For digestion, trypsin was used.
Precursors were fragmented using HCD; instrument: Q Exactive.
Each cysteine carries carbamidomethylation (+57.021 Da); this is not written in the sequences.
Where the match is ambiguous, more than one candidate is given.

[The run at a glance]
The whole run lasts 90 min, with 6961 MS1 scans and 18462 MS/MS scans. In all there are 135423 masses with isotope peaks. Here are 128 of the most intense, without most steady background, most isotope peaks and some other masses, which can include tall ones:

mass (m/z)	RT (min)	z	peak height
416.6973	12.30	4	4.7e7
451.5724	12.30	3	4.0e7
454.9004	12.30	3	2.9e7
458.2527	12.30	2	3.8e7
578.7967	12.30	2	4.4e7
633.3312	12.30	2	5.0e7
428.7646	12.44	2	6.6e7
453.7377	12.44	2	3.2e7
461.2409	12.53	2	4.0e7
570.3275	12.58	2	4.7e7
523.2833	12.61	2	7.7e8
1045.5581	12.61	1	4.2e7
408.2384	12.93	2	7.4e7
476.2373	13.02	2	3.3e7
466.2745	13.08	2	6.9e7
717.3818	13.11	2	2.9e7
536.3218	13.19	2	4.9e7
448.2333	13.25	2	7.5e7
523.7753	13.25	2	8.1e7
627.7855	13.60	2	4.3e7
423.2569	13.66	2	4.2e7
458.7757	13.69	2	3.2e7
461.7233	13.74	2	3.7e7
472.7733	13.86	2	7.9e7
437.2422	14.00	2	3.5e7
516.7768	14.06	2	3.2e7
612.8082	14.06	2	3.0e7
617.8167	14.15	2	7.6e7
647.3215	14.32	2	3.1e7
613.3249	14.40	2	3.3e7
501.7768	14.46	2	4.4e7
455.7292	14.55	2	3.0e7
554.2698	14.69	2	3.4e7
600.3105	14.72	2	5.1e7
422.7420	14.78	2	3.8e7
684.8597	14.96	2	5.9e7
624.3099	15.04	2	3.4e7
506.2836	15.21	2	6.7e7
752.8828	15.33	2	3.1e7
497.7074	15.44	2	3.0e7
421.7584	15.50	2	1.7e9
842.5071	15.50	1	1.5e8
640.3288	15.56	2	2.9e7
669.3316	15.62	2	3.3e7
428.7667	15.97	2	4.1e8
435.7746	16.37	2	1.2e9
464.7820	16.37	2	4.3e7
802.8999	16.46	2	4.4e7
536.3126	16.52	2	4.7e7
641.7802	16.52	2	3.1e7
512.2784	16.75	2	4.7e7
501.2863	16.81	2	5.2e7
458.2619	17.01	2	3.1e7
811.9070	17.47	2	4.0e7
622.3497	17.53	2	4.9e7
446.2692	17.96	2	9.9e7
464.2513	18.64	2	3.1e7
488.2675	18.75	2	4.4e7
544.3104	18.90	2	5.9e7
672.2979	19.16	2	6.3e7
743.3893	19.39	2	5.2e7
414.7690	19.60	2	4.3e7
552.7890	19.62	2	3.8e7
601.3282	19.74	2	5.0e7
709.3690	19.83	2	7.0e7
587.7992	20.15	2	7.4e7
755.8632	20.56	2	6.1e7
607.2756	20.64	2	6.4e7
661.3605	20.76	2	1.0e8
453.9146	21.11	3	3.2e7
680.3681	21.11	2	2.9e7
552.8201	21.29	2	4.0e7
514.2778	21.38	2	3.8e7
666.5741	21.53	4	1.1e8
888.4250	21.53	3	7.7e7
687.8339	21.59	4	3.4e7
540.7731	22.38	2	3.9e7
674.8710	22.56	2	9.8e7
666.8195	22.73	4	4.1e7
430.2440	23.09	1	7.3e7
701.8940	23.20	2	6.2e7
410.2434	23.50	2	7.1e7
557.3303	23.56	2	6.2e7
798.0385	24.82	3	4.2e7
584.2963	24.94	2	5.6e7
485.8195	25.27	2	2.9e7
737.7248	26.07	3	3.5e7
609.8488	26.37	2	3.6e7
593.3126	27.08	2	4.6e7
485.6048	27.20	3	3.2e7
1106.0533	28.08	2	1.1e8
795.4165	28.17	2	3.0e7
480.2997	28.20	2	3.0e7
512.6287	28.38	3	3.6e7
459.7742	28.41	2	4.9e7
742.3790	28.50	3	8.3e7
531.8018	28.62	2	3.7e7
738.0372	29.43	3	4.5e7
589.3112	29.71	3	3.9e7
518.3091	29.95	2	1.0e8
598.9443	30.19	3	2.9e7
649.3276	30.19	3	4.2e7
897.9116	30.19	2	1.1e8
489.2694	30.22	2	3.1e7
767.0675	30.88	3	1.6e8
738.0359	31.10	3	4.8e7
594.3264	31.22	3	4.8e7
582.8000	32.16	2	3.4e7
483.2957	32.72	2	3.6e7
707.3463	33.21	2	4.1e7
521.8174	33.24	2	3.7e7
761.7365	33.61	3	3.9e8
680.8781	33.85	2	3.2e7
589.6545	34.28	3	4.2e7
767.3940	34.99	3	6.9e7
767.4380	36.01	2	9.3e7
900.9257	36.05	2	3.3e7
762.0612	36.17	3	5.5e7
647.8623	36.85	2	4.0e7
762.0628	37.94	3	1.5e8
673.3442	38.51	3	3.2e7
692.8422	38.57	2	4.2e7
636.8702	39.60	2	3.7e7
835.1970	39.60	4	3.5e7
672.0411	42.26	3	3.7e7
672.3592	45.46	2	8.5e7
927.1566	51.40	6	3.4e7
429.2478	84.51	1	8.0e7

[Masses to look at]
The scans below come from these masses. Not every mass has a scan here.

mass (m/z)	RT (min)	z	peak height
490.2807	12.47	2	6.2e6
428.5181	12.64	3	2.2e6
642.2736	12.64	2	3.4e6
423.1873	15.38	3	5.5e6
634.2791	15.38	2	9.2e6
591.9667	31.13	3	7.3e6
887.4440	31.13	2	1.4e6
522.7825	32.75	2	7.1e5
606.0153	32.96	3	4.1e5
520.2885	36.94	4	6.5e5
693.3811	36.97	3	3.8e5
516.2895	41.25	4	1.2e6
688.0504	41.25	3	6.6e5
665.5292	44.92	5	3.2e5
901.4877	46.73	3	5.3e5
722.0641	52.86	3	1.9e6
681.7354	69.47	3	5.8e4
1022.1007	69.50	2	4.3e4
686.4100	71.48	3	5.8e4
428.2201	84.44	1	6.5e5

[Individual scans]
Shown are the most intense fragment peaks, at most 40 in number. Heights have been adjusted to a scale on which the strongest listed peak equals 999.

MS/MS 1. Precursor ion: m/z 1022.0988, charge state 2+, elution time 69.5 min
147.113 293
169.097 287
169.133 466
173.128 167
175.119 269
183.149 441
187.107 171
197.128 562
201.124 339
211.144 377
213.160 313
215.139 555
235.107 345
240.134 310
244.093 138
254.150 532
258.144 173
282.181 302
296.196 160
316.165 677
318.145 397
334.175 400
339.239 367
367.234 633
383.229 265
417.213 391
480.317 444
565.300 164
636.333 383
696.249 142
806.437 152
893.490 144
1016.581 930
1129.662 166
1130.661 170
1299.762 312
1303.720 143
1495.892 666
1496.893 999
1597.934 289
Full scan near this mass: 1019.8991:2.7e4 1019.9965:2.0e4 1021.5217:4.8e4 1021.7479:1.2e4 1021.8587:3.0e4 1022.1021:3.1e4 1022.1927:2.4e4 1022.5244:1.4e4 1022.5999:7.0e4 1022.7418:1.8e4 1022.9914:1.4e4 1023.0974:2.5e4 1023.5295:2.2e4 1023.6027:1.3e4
Peak labels:
- 147.113: y1
- 235.107: b2
- 254.150: int(PVG)
- 282.181: int(PIA)
- 316.165: b3-H2O
- 334.175: b3
- 367.234: int(PVGL)
- 480.317: int(PVGLL)
- 565.300: y5
- 636.333: y6
- 806.437: y8
- 1016.581: y10
- 1129.662: y11
- 1130.661: y11 13C
- 1299.762: y13
- 1495.892: y15
- 1496.893: y15 13C
Proposed peptide: FSVLTPVGLLPIAVAGFDVK
Estimated confidence: 99%

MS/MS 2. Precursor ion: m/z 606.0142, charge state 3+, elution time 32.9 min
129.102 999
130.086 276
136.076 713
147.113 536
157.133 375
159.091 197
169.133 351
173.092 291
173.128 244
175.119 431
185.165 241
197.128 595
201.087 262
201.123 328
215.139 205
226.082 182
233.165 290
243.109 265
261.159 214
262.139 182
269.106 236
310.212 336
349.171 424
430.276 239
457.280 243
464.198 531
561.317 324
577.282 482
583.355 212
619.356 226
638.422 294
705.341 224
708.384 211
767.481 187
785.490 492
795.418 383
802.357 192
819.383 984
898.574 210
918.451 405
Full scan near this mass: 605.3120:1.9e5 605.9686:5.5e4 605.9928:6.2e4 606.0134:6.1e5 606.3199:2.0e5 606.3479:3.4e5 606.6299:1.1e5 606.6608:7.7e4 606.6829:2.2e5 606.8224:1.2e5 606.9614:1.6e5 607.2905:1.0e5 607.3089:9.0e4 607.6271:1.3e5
Peak labels:
- 129.102: y1-H2O
- 130.086: y1-NH3
- 147.113: y1
- 169.133: int(PV-CO)
- 173.128: a2
- 197.128: int(PV)
- 201.123: b2
- 233.165: int(IF-CO)
- 243.109: int(NQ)
- 261.159: int(IF)
- 262.139: y2
- 310.212: int(PVI)
- 349.171: y3
- 457.280: int(PVIF)
- 464.198: y4
- 577.282: y5
- 638.422: b6
- 705.341: y6
- 767.481: b7-H2O
- 785.490: b7
- 802.357: y7-NH3
- 819.383: y7
- 898.574: b8
- 918.451: y8
Proposed peptide: LSKPVIFLVNQLDSDK
Estimated confidence: 99%

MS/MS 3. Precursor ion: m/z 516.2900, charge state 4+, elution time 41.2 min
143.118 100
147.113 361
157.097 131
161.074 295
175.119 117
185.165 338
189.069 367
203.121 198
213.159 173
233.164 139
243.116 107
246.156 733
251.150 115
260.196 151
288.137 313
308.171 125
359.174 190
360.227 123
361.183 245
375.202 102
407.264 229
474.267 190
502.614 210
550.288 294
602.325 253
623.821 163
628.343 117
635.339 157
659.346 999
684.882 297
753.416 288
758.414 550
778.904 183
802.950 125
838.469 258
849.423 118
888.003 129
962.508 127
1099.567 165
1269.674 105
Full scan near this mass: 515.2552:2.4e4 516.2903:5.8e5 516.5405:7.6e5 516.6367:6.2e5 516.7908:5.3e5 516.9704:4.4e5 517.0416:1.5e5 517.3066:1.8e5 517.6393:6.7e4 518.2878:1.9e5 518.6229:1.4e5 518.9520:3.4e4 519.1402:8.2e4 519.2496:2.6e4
Peak labels:
- 147.113: y1
- 157.097: b2
- 260.196: y2
- 288.137: b3
- 308.171: int(AVH)
- 359.174: int(GMVA)
- 407.264: y3
- 502.614: y12 3+
- 628.343: y10 2+
- 684.882: y11 2+
- 753.416: y12 2+
- 802.950: y13 2+
- 838.469: y14 2+
- 888.003: y15 2+
Proposed peptide: VGMVAVHLFRPFSVDFLK
Estimated confidence: 99%

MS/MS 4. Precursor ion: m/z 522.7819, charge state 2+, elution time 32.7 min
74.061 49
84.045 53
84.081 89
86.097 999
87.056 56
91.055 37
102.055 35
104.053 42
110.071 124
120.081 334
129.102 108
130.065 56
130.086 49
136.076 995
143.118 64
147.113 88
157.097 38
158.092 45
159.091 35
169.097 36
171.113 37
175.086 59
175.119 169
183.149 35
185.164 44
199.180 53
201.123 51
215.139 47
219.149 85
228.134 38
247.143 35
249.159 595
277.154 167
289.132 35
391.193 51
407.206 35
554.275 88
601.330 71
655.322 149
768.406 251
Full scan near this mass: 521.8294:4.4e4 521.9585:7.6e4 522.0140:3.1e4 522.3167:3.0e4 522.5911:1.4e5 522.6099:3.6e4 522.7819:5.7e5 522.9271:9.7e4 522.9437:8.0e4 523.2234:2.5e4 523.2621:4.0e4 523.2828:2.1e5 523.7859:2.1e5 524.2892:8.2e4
Peak labels:
- 74.061: imm(T)
- 86.097: imm(L/I)
- 104.053: imm(M)
- 120.081: imm(F)
- 136.076: imm(Y)
- 158.092: y1-NH3
- 175.119: y1
- 215.139: int(LT)
- 249.159: a2
- 277.154: b2
- 289.132: y2-NH3
- 407.206: y3
- 554.275: y4
- 655.322: y5
- 768.406: y6
Proposed peptide: YLLTFTMR
Estimated confidence: 99%

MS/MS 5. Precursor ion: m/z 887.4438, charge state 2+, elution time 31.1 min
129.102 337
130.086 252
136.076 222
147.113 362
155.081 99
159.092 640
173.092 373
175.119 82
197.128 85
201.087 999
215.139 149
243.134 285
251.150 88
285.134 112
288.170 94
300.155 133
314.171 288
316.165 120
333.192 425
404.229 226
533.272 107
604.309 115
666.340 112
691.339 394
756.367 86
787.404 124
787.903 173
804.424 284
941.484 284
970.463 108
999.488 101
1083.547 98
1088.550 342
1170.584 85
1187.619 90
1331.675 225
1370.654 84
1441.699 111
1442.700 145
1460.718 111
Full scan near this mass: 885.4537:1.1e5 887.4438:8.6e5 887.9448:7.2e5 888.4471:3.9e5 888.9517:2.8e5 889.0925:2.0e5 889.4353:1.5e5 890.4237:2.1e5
Peak labels:
- 129.102: y1-H2O
- 130.086: y1-NH3
- 147.113: y1
- 159.092: imm(W)
- 173.092: a2
- 201.087: b2
- 215.139: int(EL-CO)
- 243.134: int(EL)
- 251.150: int(HL)
- 285.134: int(FH)
- 300.155: int(LEG)
- 314.171: b3
- 316.165: y2-NH3
- 333.192: y2
- 404.229: y3
- 533.272: y4
- 604.309: y5
- 666.340: y12 2+
- 691.339: y6
- 787.404: y14 2+
- 787.903: y14 2+ 13C
- 804.424: y7
- 941.484: y8
- 970.463: b9
- 1083.547: b10
- 1088.550: y9
- 1170.584: b11
- 1187.619: y10
- 1331.675: y12
- 1370.654: b13
- 1441.699: b14
- 1442.700: y13-H2O
- 1460.718: y13
Proposed peptide: AELEGSVFHLSAEAWK
Estimated confidence: 99%

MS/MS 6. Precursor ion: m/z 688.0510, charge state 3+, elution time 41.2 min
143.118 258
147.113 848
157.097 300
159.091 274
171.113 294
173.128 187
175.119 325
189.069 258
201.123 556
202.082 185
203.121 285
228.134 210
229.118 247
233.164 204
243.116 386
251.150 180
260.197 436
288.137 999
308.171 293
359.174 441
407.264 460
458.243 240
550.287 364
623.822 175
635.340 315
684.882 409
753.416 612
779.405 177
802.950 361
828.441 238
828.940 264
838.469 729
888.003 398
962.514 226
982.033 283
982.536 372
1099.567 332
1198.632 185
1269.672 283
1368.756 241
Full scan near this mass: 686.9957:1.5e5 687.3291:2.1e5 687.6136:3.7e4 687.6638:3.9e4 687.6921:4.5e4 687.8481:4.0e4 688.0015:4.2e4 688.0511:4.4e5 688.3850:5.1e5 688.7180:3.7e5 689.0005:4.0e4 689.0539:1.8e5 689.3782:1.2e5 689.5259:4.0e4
The same neutral mass as scan 3, at another charge and at about the same time. Shared peaks include scan 3's y1, y2, y3, y11 2+, y12 2+, y13 2+, y14 2+ and y15 2+.
Peak labels:
- 143.118: int(VA-CO)
- 147.113: y1
- 157.097: b2
- 171.113: int(VA)
- 189.069: int(GM)
- 251.150: int(HL)
- 260.197: y2
- 288.137: b3
- 308.171: int(AVH)
- 359.174: int(GMVA)
- 407.264: y3
- 458.243: b5
- 684.882: y11 2+
- 753.416: y12 2+
- 802.950: y13 2+
- 828.441: b15 2+
- 828.940: b15 2+ 13C
- 838.469: y14 2+
- 888.003: y15 2+
- 982.033: y17 2+
- 982.536: y17 2+ 13C
- 1368.756: y11
Proposed peptide: VGMVAVHLFRPFSVDFLK
Estimated confidence: 99%

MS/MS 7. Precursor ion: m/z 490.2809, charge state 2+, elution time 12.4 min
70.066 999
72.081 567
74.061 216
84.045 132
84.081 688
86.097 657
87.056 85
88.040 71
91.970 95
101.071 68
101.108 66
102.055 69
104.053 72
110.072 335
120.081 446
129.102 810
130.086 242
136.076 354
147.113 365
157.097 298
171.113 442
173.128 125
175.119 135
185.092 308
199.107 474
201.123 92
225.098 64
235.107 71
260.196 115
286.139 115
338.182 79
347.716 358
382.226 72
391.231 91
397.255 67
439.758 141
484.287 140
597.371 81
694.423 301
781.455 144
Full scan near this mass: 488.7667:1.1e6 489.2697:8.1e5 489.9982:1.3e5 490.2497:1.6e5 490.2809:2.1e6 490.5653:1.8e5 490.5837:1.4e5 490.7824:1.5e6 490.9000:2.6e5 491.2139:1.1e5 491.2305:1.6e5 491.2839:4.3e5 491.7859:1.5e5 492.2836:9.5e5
Peak labels:
- 70.066: imm(P)
- 74.061: a1
- 84.081: imm(K-NH3)
- 86.097: imm(L/I)
- 101.108: imm(K)
- 110.072: imm(H)
- 129.102: y1-H2O
- 130.086: y1-NH3
- 147.113: y1
- 157.097: int(PS-CO)
- 171.113: a2
- 173.128: int(IS-CO)
- 185.092: int(PS)
- 199.107: b2
- 201.123: int(IS)
- 225.098: int(SH)
- 260.196: y2
- 286.139: b3
- 338.182: int(ISH)
- 347.716: y6 2+
- 382.226: y7-H2O 2+
- 391.231: y7 2+
- 397.255: y3
- 439.758: y8 2+
- 484.287: y4
- 597.371: y5
- 694.423: y6
- 781.455: y7
Proposed peptide: TPSPISHLK
Estimated confidence: 99%

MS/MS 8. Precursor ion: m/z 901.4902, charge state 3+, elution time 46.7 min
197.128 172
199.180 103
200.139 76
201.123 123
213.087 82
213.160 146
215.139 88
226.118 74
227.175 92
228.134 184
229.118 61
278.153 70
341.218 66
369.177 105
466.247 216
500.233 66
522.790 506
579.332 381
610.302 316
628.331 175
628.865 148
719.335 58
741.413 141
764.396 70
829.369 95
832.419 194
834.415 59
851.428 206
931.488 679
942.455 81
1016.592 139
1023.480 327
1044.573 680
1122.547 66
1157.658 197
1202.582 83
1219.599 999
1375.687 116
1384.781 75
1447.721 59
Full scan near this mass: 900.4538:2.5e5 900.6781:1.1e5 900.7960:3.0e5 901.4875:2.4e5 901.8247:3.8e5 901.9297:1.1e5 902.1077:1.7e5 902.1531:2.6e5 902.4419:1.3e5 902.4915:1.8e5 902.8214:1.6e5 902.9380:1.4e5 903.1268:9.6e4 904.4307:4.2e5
Peak labels:
- 197.128: int(VP)
- 199.180: int(II-CO)
- 200.139: int(NL-CO)
- 201.123: int(DL-CO)
- 213.160: int(LV)
- 227.175: int(II)
- 228.134: int(NL)
- 229.118: int(DL)
- 278.153: y2
- 341.218: int(IVAG)
- 369.177: int(PVGD)
- 466.247: b9 2+
- 522.790: b10 2+
- 579.332: b11 2+
- 610.302: y12 2+
- 628.865: b12 2+
- 719.335: b7
- 764.396: y7
- 832.419: b8
- 851.428: y8
- 931.488: b9
- 1023.480: y10
- 1044.573: b10
- 1122.547: y11
- 1157.658: b11
- 1219.599: y12
- 1375.687: y14
- 1384.781: b14
Proposed peptide: GFVKDGDLVIIVAGVPVGDSGTTNLMK
Estimated confidence: 99%

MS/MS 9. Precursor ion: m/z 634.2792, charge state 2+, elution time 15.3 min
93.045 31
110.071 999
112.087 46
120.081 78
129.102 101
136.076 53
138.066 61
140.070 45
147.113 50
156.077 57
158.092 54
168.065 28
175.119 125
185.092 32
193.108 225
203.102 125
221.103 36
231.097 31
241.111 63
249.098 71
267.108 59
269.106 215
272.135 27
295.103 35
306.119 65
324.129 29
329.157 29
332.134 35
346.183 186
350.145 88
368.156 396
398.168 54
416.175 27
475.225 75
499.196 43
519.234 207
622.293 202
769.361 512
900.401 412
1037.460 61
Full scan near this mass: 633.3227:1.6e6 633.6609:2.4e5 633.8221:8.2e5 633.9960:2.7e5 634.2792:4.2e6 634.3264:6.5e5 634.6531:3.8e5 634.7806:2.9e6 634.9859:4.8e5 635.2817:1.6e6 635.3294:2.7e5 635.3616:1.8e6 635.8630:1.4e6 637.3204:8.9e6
Peak labels:
- 110.071: imm(H)
- 112.087: imm(R-NH3)
- 120.081: imm(F)
- 158.092: y1-NH3
- 175.119: y1
- 203.102: a2
- 231.097: b2
- 241.111: int(HM-CO)
- 249.098: int(EH-H2O)
- 267.108: int(EH)
- 269.106: int(HM)
- 272.135: y2-NH3
- 329.157: y3-NH3
- 346.183: y3
- 350.145: b3-H2O
- 368.156: b3
- 416.175: int(HMF)
- 475.225: y4
- 499.196: b4
- 519.234: y8 2+
- 622.293: y5
- 769.361: y6
- 900.401: y7
- 1037.460: y8
Proposed peptide: TEHMFFEGNR
Estimated confidence: 99%

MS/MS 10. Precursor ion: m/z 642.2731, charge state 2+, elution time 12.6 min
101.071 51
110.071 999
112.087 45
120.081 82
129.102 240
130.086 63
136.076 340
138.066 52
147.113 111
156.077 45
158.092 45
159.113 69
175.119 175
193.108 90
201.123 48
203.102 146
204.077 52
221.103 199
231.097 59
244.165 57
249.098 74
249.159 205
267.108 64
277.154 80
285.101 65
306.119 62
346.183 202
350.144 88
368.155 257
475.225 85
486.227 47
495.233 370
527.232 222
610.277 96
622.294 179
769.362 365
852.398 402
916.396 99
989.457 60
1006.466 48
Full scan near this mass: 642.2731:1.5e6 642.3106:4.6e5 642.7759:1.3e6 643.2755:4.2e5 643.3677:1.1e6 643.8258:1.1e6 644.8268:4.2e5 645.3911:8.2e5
Compared with scan 9, the neutral mass is about 15.99 Da heavier. Shared peaks include scan 9's b2, b3, y1, y3, y4, y5 and y6. Shifted by that mass, divided by the ion's charge: scan 9's y7 to 916.396, y8 2+ to 527.232.
Peak labels:
- 110.071: imm(H)
- 112.087: imm(R-NH3)
- 120.081: imm(F)
- 158.092: y1-NH3
- 175.119: y1
- 203.102: a2
- 231.097: b2
- 249.098: int(EH-H2O)
- 267.108: int(EH)
- 285.101: int(HM(ox))
- 346.183: y3
- 350.144: b3-H2O
- 368.155: b3
- 475.225: y4
- 495.233: y8-CH4SO 2+
- 527.232: y8 2+
- 610.277: prec-CH4SO 2+
- 622.294: y5
- 769.362: y6
- 852.398: y7-CH4SO
- 916.396: y7
- 989.457: y8-CH4SO
Proposed peptide: TEHM(ox)FFEGNR
Estimated confidence: 90%

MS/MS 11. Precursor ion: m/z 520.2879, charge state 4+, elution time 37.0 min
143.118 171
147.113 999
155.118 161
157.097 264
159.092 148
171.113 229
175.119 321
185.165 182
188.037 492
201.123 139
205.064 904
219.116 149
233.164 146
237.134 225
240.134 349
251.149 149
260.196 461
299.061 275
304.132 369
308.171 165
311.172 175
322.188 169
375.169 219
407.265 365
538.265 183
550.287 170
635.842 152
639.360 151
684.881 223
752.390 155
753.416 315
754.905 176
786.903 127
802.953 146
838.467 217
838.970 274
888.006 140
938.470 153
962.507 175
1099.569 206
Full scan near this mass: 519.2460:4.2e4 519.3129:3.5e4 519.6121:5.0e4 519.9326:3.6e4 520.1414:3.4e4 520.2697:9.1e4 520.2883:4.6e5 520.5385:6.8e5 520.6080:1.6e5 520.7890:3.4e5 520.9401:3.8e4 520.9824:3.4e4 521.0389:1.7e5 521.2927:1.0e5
Compared with scan 6, the neutral mass is about 15.99 Da heavier. The peaks in common include that scan's y1, y2, y3, y11 2+, y12 2+, y13 2+, y14 2+ and y15 2+. Moved by the same mass: scan 6's b3 to 304.132.
Peak labels:
- 147.113: y1
- 157.097: b2
- 240.134: b3-CH4SO
- 260.196: y2
- 304.132: b3
- 308.171: int(AVH)
- 375.169: int(GM(ox)VA)
- 407.265: y3
- 684.881: y11 2+
- 753.416: y12 2+
- 802.953: y13 2+
- 838.467: y14 2+
- 838.970: y14 2+ 13C
- 888.006: y15 2+
Proposed peptide: VGM(ox)VAVHLFRPFSVDFLK
Estimated confidence: 98%

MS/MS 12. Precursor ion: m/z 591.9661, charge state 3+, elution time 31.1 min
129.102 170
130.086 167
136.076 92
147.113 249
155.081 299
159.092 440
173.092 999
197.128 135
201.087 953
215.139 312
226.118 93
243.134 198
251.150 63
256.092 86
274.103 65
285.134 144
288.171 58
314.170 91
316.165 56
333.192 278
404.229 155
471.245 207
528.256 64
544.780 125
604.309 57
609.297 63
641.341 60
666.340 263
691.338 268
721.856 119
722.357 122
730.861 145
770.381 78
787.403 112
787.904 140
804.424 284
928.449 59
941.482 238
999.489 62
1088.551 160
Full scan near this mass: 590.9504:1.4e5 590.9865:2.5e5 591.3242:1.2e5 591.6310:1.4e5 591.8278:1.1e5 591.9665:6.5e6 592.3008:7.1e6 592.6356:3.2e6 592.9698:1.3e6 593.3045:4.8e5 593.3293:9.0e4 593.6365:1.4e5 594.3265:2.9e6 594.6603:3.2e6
Same neutral mass as scan 5, at another charge and at about the same time. Shared peaks include scan 5's y3, y5, y6, y7, y8, y9, y12 2+ and y14 2+.
Peak labels:
- 129.102: y1-H2O
- 130.086: y1-NH3
- 147.113: y1
- 159.092: imm(W)
- 173.092: a2
- 201.087: b2
- 215.139: int(EL-CO)
- 243.134: int(EL)
- 251.150: int(HL)
- 256.092: int(EGS-H2O)
- 274.103: int(EGS)
- 285.134: int(FH)
- 314.170: b3
- 316.165: y2-NH3
- 333.192: y2
- 404.229: y3
- 471.245: y8 2+
- 544.780: y9 2+
- 604.309: y5
- 666.340: y12 2+
- 691.338: y6
- 721.856: y13-H2O 2+
- 722.357: y13-H2O 2+ 13C
- 730.861: y13 2+
- 787.403: y14 2+
- 787.904: y14 2+ 13C
- 804.424: y7
- 941.482: y8
- 1088.551: y9
Proposed peptide: AELEGSVFHLSAEAWK
Estimated confidence: 99%

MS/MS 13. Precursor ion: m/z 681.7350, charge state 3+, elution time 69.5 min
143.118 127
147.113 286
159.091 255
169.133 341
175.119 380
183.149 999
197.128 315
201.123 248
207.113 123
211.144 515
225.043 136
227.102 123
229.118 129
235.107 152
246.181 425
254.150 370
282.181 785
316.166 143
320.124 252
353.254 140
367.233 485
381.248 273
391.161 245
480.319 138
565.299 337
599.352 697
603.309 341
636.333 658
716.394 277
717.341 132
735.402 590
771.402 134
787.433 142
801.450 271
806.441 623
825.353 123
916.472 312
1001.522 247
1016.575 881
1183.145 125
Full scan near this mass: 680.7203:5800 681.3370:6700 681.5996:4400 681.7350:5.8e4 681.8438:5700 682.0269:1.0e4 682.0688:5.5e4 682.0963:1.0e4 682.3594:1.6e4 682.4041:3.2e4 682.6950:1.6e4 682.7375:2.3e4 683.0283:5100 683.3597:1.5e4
The same neutral mass as scan 1, at another charge and at about the same time. Recurring here: that scan's b2, y1, y5, y6, y8 and y10.
Peak labels:
- 147.113: y1
- 207.113: a2
- 235.107: b2
- 246.181: y2
- 254.150: int(PVG)
- 282.181: int(PIA)
- 316.166: b3-H2O
- 320.124: int(GFD)
- 367.233: int(PVGL)
- 381.248: int(GLLP)
- 391.161: int(AGFD)
- 480.319: int(PVGLL)
- 565.299: y5
- 636.333: y6
- 735.402: y7
- 801.450: b8
- 806.441: y8
- 1016.575: y10
Proposed peptide: FSVLTPVGLLPIAVAGFDVK
Estimated confidence: 90%

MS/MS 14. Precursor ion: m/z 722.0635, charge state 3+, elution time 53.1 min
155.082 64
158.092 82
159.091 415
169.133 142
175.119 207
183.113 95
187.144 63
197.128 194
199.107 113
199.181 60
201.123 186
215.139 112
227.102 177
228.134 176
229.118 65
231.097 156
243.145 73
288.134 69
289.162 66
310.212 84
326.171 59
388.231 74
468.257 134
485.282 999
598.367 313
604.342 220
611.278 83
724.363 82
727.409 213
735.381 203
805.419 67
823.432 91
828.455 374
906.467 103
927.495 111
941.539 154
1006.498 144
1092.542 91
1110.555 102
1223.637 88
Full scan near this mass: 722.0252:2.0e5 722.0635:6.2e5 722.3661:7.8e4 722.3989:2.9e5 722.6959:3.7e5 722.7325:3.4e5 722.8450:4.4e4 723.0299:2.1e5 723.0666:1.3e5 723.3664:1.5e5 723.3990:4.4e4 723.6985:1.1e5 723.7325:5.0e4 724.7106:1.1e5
Peak labels:
- 158.092: y1-NH3
- 159.091: imm(W)
- 169.133: int(PV-CO)
- 175.119: y1
- 187.144: int(LT-CO)
- 197.128: int(PV)
- 201.123: a2
- 215.139: int(LT)
- 229.118: b2
- 231.097: int(TE)
- 243.145: y5 2+
- 288.134: int(TW)
- 289.162: y3
- 310.212: int(IPV)
- 388.231: y4
- 468.257: y5-NH3
- 485.282: y5
- 598.367: y6
- 611.278: b6
- 724.363: b7
- 727.409: y7
- 805.419: b8-H2O
- 823.432: b8
- 828.455: y8
- 906.467: b9-H2O
- 941.539: y9
- 1092.542: b10-H2O
- 1110.555: b10
- 1223.637: b11
Proposed peptide: EVSTGHIVTWLLTEIPVGGR
Estimated confidence: 99%

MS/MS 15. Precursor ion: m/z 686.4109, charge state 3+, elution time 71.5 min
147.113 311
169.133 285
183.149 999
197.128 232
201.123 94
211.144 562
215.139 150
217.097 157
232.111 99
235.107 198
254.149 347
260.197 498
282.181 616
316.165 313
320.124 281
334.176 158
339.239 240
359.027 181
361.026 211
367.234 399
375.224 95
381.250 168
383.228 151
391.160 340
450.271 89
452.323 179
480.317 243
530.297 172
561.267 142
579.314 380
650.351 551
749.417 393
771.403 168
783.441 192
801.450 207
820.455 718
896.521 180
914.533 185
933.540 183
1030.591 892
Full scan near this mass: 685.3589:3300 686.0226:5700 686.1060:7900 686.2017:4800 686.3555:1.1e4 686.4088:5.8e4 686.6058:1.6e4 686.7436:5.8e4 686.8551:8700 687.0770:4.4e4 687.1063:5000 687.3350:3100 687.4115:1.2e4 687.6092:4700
Peak labels: no ion series assigned
Proposed peptide: unidentified

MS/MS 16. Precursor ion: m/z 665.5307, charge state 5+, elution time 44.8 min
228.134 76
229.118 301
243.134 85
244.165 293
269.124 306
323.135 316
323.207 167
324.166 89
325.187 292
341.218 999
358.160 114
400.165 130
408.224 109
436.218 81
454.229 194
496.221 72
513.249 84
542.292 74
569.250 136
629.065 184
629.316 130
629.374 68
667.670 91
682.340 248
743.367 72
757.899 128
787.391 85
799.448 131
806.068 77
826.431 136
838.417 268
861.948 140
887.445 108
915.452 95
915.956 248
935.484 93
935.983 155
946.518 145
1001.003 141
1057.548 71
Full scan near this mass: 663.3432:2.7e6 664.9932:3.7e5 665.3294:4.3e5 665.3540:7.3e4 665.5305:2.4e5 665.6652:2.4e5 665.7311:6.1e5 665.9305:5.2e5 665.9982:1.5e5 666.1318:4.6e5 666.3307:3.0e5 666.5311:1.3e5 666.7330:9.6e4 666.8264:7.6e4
Peak labels:
- 228.134: int(NL)
- 229.118: b2
- 243.134: int(IE)
- 244.165: y2
- 269.124: int(PGN)
- 323.207: y3-H2O
- 325.187: int(PNL)
- 341.218: y3
- 358.160: b3
- 400.165: int(PGNM)
- 454.229: int(IEPN)
- 513.249: int(PGNML)
- 542.292: y9 2+
- 667.670: y17 3+
- 682.340: b6
- 757.899: y13 2+
- 799.448: y7
- 806.068: y21 3+
- 826.431: y14 2+
- 838.417: y22 3+
- 861.948: y15 2+
- 935.484: y16 2+
- 935.983: y16 2+ 13C
- 946.518: y8
- 1001.003: y17 2+
- 1057.548: y18 2+
Proposed peptide: DIEPNLEPGNMLMFAHGFNIHFGCIKPPK
Estimated confidence: 99%

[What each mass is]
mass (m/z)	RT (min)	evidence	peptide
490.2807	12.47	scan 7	TPSPISHLK
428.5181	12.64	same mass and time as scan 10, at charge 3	TEHM(ox)FFEGNR
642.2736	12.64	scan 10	TEHM(ox)FFEGNR
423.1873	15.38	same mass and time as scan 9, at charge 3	TEHMFFEGNR
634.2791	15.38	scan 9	TEHMFFEGNR
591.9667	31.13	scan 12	AELEGSVFHLSAEAWK
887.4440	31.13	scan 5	AELEGSVFHLSAEAWK
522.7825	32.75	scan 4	YLLTFTMR
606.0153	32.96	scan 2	LSKPVIFLVNQLDSDK
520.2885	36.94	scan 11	VGM(ox)VAVHLFRPFSVDFLK
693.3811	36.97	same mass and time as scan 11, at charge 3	VGM(ox)VAVHLFRPFSVDFLK
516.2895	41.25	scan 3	VGMVAVHLFRPFSVDFLK
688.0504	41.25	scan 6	VGMVAVHLFRPFSVDFLK
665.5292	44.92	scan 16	DIEPNLEPGNMLMFAHGFNIHFGCIKPPK
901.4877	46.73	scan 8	GFVKDGDLVIIVAGVPVGDSGTTNLMK
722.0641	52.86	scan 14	EVSTGHIVTWLLTEIPVGGR
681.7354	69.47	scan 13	FSVLTPVGLLPIAVAGFDVK
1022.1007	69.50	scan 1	FSVLTPVGLLPIAVAGFDVK
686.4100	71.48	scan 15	no label
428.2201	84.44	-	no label